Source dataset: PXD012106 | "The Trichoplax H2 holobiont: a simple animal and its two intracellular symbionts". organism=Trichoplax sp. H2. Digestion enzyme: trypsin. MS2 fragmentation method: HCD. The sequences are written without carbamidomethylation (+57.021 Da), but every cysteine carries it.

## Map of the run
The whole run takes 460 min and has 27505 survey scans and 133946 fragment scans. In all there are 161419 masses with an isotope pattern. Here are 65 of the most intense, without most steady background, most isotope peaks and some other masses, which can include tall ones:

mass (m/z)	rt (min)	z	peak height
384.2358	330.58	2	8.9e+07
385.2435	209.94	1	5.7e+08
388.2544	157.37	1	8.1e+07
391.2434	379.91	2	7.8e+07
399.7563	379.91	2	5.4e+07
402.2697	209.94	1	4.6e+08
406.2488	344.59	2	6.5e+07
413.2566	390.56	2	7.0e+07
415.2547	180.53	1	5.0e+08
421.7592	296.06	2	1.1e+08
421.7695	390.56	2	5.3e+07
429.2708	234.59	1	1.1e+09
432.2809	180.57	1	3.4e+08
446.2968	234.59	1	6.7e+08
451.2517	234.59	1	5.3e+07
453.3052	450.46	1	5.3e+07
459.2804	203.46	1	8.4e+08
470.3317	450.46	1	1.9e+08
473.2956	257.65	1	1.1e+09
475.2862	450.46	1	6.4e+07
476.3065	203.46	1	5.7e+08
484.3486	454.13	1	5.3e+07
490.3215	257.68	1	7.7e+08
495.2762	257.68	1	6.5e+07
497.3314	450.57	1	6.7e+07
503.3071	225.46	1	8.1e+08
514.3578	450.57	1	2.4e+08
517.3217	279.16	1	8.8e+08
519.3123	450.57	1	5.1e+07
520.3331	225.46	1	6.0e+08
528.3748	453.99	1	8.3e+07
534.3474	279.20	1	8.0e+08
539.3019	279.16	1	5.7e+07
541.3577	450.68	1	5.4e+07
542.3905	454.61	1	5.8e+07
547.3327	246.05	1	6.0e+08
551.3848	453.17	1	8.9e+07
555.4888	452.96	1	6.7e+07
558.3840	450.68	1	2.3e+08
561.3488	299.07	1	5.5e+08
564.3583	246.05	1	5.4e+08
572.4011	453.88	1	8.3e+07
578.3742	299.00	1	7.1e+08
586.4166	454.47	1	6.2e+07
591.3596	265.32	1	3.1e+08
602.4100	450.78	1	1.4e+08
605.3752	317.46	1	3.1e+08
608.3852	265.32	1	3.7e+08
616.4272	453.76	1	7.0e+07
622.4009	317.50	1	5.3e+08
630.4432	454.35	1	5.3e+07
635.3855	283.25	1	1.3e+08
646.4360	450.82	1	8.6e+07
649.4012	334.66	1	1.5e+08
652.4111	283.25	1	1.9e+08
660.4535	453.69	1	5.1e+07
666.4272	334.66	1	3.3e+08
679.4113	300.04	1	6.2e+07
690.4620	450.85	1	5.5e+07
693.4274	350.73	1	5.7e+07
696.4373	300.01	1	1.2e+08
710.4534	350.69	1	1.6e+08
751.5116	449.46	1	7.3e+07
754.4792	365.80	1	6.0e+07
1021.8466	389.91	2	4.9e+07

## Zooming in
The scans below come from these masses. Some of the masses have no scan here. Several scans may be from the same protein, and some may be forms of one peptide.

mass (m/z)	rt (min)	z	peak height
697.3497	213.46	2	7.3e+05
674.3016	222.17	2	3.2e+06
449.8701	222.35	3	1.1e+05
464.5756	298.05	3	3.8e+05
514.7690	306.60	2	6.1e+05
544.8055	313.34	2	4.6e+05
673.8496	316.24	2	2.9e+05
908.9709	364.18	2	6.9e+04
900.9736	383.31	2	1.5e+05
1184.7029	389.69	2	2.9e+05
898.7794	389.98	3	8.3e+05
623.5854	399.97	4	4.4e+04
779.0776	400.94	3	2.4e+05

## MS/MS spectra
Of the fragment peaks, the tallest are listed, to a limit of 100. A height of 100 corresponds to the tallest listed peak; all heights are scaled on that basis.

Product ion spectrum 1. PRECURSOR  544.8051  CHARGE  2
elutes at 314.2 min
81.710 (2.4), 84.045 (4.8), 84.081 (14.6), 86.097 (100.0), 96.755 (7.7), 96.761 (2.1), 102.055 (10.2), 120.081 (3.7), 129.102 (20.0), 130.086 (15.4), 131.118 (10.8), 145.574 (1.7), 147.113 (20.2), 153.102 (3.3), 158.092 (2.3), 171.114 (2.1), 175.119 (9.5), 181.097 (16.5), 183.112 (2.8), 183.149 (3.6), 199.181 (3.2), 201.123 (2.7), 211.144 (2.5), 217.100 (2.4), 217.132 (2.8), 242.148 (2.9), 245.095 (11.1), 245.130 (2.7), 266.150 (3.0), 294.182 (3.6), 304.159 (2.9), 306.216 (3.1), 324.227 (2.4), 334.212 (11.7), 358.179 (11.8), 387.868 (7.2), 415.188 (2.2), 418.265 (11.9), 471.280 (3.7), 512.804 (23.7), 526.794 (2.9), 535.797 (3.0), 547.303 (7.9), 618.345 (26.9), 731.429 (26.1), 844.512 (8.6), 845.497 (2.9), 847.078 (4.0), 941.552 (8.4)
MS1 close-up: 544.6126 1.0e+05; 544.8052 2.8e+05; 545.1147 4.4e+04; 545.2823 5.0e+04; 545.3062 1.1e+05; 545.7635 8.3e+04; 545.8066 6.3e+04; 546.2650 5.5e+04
Assignments: y1 +K = 147.113, y4 +TGI = 418.265, y5 +E = 547.303, y6 +A = 618.345, y7 +L = 731.429, y8 +I = 844.512, b2 +M[+15.9949]P = 245.095, b3 +I = 358.179, y1-18 = 129.102, y1-17 = 130.086, b2-64 = 181.097, b3-64 = 294.182, a2 = 217.100, parent-64^2 = 512.804, parent-18^2 = 535.797, internal-GI = 171.114, internal-PI-28 = 183.149, internal-PI = 211.144, internal-PIL = 324.227, imm. E-18 = 84.045, imm. K-17 = 84.081, imm. L/I = 86.097, imm. E = 102.055
Ranking:
* M[+15.9949]PILAETGIK, probability 99%

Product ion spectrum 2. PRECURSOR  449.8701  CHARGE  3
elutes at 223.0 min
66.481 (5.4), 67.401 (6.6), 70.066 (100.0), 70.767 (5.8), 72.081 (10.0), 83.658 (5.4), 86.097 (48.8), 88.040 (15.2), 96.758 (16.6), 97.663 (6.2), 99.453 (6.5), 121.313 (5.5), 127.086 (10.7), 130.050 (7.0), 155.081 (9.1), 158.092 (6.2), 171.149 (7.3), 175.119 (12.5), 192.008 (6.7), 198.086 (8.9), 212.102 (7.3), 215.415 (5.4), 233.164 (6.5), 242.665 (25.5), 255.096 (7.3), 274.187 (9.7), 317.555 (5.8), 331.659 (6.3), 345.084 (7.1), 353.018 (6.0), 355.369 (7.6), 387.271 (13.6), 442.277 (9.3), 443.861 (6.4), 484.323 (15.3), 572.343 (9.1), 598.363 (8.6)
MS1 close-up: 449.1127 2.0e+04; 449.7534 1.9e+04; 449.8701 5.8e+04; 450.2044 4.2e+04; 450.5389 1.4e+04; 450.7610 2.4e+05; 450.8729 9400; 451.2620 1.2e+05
Assignments: y1 +R = 175.119, y2 +V = 274.187, y3 +L = 387.271, y4 +P = 484.323, y4^2 = 242.665, y6 +GG = 598.363, y1-17 = 158.092, b3-18 = 345.084, a1 = 88.040, parent-18^3 = 443.861, internal-GP-28 = 127.086, internal-GP = 155.081, internal-GGP = 212.102, imm. P = 70.066, imm. V = 72.081, imm. L/I = 86.097
Ranking:
* DSCQGDSGGPLVR, probability 90%

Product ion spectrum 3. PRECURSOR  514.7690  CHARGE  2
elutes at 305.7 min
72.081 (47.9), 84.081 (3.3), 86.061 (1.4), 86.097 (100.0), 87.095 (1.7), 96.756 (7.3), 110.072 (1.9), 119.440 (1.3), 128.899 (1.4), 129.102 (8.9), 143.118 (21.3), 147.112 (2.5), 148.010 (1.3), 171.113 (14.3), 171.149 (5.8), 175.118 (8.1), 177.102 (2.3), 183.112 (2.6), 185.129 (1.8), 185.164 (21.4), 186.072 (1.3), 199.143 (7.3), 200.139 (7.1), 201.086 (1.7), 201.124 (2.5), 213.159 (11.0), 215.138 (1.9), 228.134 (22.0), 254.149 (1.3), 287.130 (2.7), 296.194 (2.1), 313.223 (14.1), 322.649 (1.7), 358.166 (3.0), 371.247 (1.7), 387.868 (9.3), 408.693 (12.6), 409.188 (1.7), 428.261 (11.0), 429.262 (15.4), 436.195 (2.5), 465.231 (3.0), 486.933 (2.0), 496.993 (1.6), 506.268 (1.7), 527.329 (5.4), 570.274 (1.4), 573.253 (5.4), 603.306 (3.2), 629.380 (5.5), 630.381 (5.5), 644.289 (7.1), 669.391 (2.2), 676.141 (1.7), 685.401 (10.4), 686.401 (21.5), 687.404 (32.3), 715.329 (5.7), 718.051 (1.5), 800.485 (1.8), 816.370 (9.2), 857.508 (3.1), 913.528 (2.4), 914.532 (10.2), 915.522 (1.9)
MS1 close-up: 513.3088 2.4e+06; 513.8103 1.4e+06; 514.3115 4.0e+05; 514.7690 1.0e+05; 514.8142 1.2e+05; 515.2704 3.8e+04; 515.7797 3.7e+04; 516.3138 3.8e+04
Assignments: y1 +R = 175.118, y3 +CT = 436.195, y4 +H = 573.253, y4^2 = 287.130, y5 +A = 644.289, y5^2 = 322.649, y6 +A = 715.329, y6^2 = 358.166, y7 +T = 816.370, y7^2 = 408.693, y8^2 +L = 465.231, b2 +VL = 213.159, b3-18 = 296.194, a2 = 185.164, internal-LT = 215.138, imm. V = 72.081, imm. L/I = 86.097, imm. H = 110.072
Ranking:
* VLTAAHCTR, probability 99%

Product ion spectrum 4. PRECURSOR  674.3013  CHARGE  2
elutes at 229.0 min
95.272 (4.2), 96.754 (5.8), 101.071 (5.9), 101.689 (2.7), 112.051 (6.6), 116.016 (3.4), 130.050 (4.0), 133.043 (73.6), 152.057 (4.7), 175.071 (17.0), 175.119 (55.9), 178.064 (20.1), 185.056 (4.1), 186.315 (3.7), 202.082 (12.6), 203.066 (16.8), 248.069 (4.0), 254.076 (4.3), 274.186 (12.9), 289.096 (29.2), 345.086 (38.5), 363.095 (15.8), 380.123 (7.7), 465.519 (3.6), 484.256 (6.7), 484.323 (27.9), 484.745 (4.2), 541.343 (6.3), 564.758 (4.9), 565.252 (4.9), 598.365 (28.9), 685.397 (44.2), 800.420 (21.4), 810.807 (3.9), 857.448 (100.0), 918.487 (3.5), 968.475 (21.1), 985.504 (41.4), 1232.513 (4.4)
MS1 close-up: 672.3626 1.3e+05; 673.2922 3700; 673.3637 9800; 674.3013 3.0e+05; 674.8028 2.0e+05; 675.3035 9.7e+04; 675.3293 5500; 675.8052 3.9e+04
Same neutral mass as scan 2, at another charge, but 6 min later. Shared peaks include scan 2's y1, y2, y4 and y6.
Assignments: y1 +R = 175.119, y2 +V = 274.186, y4 +PL = 484.323, y5 +G = 541.343, y6 +G = 598.365, y7 +S = 685.397, y8 +D = 800.420, y9 +G = 857.448, y10 +Q = 985.504, b2 +DS = 203.066, b3 +C = 363.095, y10-17 = 968.475, y10-18^2 = 484.256, y10-17^2 = 484.745, y11-17^2 = 564.758, b2-18 = 185.056, b3-18 = 345.086, a2 = 175.071, internal-SGG = 202.082, internal-SC = 248.069, internal-CQ = 289.096, imm. Q = 101.071, imm. C(cam) = 133.043
Ranking:
* DSCQGDSGGPLVR, probability 99%

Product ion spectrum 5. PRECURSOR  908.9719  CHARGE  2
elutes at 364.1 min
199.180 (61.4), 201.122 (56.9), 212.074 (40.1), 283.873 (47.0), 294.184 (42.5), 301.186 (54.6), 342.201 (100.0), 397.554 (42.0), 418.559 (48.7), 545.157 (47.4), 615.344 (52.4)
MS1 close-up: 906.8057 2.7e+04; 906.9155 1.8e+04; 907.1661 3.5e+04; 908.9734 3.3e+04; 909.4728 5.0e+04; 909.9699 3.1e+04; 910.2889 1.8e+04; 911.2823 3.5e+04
Assignments: y3 +GPK = 301.186, y6 +SVQ = 615.344, b3 +LID = 342.201, a2 = 199.180, internal-LS = 201.122
Ranking:
* LIDLSEDVGM[+15.9949]LSVQGPK, probability 60%
* something else, probability 40%

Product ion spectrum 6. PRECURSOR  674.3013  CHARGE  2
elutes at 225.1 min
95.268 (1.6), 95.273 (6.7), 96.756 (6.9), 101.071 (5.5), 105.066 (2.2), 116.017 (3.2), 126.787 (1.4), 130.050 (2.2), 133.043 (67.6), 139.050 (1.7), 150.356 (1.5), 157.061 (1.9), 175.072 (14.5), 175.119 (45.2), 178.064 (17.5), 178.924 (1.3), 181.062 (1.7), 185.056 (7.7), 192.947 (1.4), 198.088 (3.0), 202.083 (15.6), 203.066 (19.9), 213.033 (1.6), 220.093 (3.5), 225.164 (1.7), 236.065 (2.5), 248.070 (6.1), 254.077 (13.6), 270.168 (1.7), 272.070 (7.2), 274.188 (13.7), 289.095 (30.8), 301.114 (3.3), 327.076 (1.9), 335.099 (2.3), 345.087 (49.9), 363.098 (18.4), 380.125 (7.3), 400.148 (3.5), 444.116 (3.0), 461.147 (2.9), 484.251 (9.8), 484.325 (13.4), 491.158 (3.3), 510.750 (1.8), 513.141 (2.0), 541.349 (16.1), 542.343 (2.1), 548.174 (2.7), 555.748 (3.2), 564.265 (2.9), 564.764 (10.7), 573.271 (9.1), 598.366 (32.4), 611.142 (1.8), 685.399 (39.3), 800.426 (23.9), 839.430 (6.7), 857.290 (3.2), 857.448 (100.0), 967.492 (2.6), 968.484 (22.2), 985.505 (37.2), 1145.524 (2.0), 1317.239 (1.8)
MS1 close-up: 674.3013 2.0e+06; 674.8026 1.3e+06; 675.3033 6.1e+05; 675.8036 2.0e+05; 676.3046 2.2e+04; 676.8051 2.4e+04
Same precursor as scan 4, but 4 min earlier. Recurring here: that scan's y2, y4, y5, y6, y7, y8, y9 and y10.
Assignments: y1 +R = 175.119, y2 +V = 274.188, y4 +PL = 484.325, y5 +G = 541.349, y6 +G = 598.366, y7 +S = 685.399, y8 +D = 800.426, y9 +G = 857.448, y10 +Q = 985.505, y11 +C = 1145.524, y11^2 = 573.271, b2 +DS = 203.066, b3 +C = 363.098, b4 +Q = 491.158, b5 +G = 548.174, y9-18 = 839.430, y10-18 = 967.492, y10-17 = 968.484, y10-18^2 = 484.251, y11-18^2 = 564.265, y11-17^2 = 564.764, b2-18 = 185.056, b3-18 = 345.087, a2 = 175.072, a3 = 335.099, internal-SGG = 202.083, internal-SC = 248.070, internal-CQ = 289.095, internal-QGD = 301.114, internal-CQGD = 461.147, imm. Q = 101.071, imm. C(cam) = 133.043
Ranking:
* DSCQGDSGGPLVR, probability 99%

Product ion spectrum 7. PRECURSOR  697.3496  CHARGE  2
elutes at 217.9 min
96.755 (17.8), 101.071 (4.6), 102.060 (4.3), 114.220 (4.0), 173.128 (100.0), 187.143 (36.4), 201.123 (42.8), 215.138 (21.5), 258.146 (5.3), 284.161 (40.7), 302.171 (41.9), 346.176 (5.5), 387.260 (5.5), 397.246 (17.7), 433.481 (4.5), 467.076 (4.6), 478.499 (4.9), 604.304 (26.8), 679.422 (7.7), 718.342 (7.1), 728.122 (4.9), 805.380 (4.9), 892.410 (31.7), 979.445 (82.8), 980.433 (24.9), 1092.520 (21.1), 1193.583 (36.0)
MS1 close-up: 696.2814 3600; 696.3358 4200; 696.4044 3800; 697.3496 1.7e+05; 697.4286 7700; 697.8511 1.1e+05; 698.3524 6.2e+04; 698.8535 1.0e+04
Assignments: y6 = 604.304, y7 +N = 718.342, y8 +S = 805.380, y9 +S = 892.410, y10 +S = 979.445, y11 +L = 1092.520, y12 +T = 1193.583, b2 +TV = 201.123, b3 +T = 302.171, b3-18 = 284.161, b4-18 = 397.246, a2 = 173.128, internal-TL-28 = 187.143, internal-TL = 215.138
Ranking:
* TVTLSSSNPSSGTR, probability 99%

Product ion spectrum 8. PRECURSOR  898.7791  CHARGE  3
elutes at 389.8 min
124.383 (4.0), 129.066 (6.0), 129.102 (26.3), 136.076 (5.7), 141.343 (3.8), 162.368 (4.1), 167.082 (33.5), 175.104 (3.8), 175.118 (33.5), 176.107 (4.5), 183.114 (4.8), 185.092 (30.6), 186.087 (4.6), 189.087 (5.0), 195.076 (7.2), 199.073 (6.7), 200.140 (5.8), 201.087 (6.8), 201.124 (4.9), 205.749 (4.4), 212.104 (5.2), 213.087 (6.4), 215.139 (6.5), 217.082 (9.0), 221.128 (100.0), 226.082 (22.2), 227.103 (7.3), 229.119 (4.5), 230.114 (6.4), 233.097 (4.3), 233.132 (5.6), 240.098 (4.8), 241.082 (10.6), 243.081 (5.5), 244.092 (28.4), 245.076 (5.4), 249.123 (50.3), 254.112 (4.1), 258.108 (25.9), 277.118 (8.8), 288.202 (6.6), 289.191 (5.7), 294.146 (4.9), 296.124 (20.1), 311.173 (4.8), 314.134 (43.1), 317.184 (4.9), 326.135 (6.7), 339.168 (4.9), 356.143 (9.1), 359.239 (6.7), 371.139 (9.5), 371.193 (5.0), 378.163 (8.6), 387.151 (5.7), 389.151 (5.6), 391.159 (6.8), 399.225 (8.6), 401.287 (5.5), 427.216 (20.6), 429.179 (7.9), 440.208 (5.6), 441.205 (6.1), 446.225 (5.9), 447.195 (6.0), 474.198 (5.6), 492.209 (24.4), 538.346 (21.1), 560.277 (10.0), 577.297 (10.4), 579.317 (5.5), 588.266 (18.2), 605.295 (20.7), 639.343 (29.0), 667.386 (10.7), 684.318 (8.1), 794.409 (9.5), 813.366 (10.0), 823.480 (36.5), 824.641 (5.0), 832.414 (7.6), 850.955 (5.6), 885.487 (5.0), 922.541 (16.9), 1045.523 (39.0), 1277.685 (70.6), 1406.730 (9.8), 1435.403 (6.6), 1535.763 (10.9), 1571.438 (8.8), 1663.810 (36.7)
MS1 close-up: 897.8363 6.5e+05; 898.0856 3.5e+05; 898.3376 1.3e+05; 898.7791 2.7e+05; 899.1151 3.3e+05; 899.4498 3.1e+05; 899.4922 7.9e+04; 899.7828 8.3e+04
Assignments: y1 +R = 175.118, y2 +L = 288.202, y3 +L = 401.287, y4 +H = 538.346, y5 +E = 667.386, y7 +GV = 823.480, y8 +V = 922.541, y11 +PEE = 1277.685, y11^2 = 639.343, y12 +E = 1406.730, y13 +E = 1535.763, y15 +GA = 1663.810, y15^2 = 832.414, y19^2 = 1045.523, b2 +TF = 249.123, b3 +E = 378.163, b4 +N = 492.209, b5 +L = 605.295, b4-18 = 474.198, b5-17 = 588.266, a2 = 221.128, a5 = 577.297, internal-GA = 129.066, internal-PS-18 = 167.082, internal-PS = 185.092, internal-SE-28 = 189.087, internal-SE-18 = 199.073, internal-AE = 201.087, internal-EV-28 = 201.124, internal-SE = 217.082, internal-EN-18 = 226.082, internal-EP = 227.103, internal-EV = 229.119, internal-GAE-18 = 240.098, internal-EN = 244.092, internal-GAE = 258.108, internal-FE = 277.118, internal-PSE-18 = 296.124, internal-PSE = 314.134, internal-EEP = 356.143, internal-EIGA = 371.193, internal-GAEE = 387.151, internal-FEN = 391.159, internal-LPSE = 427.216
Ranking:
* TFENLPSEIGAEEPEEVGVEHLLR, probability 99%

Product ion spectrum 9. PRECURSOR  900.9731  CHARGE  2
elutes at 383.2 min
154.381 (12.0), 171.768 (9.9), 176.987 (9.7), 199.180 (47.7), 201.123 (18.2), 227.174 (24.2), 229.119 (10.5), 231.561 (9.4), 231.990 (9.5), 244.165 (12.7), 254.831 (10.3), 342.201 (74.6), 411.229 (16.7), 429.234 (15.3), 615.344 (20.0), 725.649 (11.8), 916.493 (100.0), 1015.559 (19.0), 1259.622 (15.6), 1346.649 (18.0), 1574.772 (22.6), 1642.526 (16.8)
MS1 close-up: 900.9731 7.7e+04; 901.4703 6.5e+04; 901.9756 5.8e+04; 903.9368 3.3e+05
Assignments: y2 +PK = 244.165, y6 = 615.344, y9 +GML = 916.493, y10 +V = 1015.559, y12 +ED = 1259.622, y13 +S = 1346.649, y15 +DL = 1574.772, b2 +LI = 227.174, b3 +D = 342.201, a2 = 199.180, internal-LS = 201.123, internal-ID = 229.119, internal-IDLS = 429.234
Ranking:
* LIDLSEDVGMLSVQGPK, probability 99%

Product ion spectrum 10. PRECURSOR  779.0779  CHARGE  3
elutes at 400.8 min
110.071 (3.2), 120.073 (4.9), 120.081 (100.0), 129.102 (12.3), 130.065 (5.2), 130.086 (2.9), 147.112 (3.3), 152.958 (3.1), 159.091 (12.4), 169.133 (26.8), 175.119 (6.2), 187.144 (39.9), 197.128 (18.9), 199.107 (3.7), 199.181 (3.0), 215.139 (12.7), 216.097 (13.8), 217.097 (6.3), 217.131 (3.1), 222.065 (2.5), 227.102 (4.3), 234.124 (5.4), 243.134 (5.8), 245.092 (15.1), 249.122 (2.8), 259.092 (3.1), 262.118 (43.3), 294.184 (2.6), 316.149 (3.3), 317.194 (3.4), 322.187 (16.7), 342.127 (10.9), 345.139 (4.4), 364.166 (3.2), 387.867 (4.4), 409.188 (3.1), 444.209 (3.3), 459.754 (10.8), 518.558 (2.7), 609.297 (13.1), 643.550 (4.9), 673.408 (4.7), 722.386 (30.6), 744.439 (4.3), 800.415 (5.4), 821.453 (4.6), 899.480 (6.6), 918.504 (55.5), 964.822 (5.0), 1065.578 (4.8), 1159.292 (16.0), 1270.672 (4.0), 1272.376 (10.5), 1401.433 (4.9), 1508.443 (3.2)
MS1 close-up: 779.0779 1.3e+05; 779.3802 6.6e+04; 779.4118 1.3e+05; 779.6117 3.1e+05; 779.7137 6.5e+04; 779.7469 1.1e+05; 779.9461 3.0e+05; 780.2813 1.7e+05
Assignments: y1 +R = 175.119, y2 +F = 322.187, y5 +SAE = 609.297, y6 +I = 722.386, y7 +V = 821.453, y8 +P = 918.504, y8^2 = 459.754, y9 +F = 1065.578, b2 +SQ = 216.097, b3 +E = 345.139, b4 +V = 444.209, b7 +DKI = 800.415, b8 +V = 899.480, b11 +LEE = 1270.672, internal-PV-28 = 169.133, internal-PV = 197.128, internal-LE-28 = 215.139, internal-LE = 243.134, internal-EE = 259.092, imm. F = 120.081
Ranking:
* SQEVDKIVLEEFPVISAEFR, probability 99%

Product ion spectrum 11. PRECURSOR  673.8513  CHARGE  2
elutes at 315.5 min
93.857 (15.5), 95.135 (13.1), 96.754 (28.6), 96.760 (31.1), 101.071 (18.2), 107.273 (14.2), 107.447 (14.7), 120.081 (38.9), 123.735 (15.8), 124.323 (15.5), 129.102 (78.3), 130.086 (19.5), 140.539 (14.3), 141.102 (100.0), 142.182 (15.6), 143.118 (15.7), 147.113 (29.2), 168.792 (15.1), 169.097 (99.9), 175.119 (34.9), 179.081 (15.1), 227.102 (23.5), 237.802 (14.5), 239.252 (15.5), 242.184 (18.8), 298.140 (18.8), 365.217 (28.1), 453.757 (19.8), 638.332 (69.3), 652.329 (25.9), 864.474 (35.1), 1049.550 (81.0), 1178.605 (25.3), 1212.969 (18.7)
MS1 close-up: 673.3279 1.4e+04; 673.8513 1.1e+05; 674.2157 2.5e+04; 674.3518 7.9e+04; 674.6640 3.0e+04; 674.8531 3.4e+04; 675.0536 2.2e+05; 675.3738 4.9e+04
Assignments: y1 +K = 147.113, y3 +FA = 365.217, y6 +TAD = 652.329, y8 +VI = 864.474, y10 +GQ = 1049.550, y11 +E = 1178.605, y12^2 +P = 638.332, b2 +AP = 169.097, b3 +E = 298.140, y1-18 = 129.102, y1-17 = 130.086, a2 = 141.102, internal-PE = 227.102, imm. Q = 101.071, imm. F = 120.081
Ranking:
* APEGQVITADFAK, probability 99%

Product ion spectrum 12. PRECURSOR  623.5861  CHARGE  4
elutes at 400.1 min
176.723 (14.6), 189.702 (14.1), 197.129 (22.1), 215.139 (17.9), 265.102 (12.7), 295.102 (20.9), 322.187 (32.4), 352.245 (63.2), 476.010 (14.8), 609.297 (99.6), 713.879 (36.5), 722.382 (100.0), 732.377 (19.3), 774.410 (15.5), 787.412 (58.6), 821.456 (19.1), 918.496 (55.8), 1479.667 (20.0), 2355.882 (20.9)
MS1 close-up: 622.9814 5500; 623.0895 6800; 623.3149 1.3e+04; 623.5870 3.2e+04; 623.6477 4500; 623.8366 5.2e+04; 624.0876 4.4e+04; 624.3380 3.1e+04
Against scan 10, this peptide measures about 156.10 Da heavier. The peaks in common include scan 10's y2, y5, y6, y7 and y8.
Assignments: y2 +FR = 322.187, y5 +SAE = 609.297, y6 +I = 722.382, y7 +V = 821.456, y8 +P = 918.496, b12^2 = 713.879, b13^2 +F = 787.412, internal-PV = 197.129
Ranking:
* RSQEVDKIVLEEFPVISAEFR, probability 90%

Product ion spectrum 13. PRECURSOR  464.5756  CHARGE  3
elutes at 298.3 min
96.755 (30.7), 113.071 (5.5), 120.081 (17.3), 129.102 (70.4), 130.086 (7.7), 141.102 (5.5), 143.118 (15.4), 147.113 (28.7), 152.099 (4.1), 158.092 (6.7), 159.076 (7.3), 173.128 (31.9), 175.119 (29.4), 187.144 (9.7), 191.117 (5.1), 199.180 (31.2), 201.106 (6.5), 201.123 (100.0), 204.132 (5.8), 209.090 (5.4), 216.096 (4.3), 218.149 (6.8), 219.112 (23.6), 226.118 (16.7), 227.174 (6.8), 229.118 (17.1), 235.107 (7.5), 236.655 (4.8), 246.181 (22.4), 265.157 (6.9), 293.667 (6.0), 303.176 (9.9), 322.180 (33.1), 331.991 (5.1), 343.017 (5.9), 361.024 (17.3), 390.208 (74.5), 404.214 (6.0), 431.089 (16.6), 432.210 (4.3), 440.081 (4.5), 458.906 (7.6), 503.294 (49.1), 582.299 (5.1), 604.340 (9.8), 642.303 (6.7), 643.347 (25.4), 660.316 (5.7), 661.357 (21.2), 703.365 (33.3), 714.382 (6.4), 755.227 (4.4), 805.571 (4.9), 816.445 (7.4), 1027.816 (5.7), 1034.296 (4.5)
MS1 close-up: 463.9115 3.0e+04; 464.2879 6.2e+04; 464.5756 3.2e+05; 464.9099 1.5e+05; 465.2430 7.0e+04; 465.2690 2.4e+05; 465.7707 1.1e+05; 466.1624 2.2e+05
Assignments: y1 +R = 175.119, y2 +Q = 303.176, y3 +S = 390.208, y4 +L = 503.294, y5 +T = 604.340, y6 +G = 661.357, y11^2 = 582.299, b2 +DI = 229.118, b6 = 660.316, y1-17 = 158.092, y5-18^2 = 293.667, y6-18 = 643.347, y6-18^2 = 322.180, y7-18 = 714.382, b6-18 = 642.303, a2 = 201.123, parent-17^3 = 458.906, internal-GT = 159.076, internal-SQ = 216.096, internal-KDST = 432.210
Ranking:
* DIKDSTAGTLSQR, probability 99%

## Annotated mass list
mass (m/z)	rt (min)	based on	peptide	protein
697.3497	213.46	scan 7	TVTLSSSNPSSGTR	Peptidase S1 domain-containing protein (B3S5K1)
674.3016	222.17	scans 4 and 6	DSCQGDSGGPLVR	Peptidase S1 domain-containing protein (B3S5K1)
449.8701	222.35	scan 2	DSCQGDSGGPLVR	Peptidase S1 domain-containing protein (B3S5K1)
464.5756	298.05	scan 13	DIKDSTAGTLSQR	MPN domain-containing protein (B3RVP1)
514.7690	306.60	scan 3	VLTAAHCTR	Peptidase S1 domain-containing protein (B3S5K1)
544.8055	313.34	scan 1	M[+15.9949]PILAETGIK	Sarcosine dehydrogenase, mitochondrial (B3RPF1)
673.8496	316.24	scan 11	APEGQVITADFAK	Sarcosine dehydrogenase, mitochondrial (B3RPF1)
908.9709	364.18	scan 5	LIDLSEDVGM[+15.9949]LSVQGPK (uncertain)	Sarcosine dehydrogenase, mitochondrial (B3RPF1), if the peptide is right
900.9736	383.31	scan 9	LIDLSEDVGMLSVQGPK	Sarcosine dehydrogenase, mitochondrial (B3RPF1)
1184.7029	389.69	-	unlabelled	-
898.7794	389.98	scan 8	TFENLPSEIGAEEPEEVGVEHLLR	MPN domain-containing protein (B3RVP1)
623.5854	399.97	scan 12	RSQEVDKIVLEEFPVISAEFR	Squalene synthase (B3S1Z2)
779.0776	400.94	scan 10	SQEVDKIVLEEFPVISAEFR	Squalene synthase (B3S1Z2)

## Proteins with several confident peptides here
- Scans 1, 9 and 11: 3 peptides of Sarcosine dehydrogenase, mitochondrial (TRIADDRAFT_53512, B3RPF1, Trichoplax adhaerens). These scans cover residues 431-440, 737-753 and 936-948 of its 983 residues. Scan 5 may belong here too.
- Scans 2, 3, 4, 6 and 7: 3 peptides of Peptidase S1 domain-containing protein (TRIADDRAFT_63128, B3S5K1, Trichoplax adhaerens). These scans cover residues 74-82, 145-158 and 212-224 of its 262 residues.
- Scans 8 and 13: 2 peptides of MPN domain-containing protein (TRIADDRAFT_23419, B3RVP1, Trichoplax adhaerens). These scans cover residues 149-185 of its 311 residues.
- Scans 10 and 12: 2 peptides of Squalene synthase (TRIADDRAFT_27912, B3S1Z2, Trichoplax adhaerens). These scans cover residues 112-132 of its 408 residues.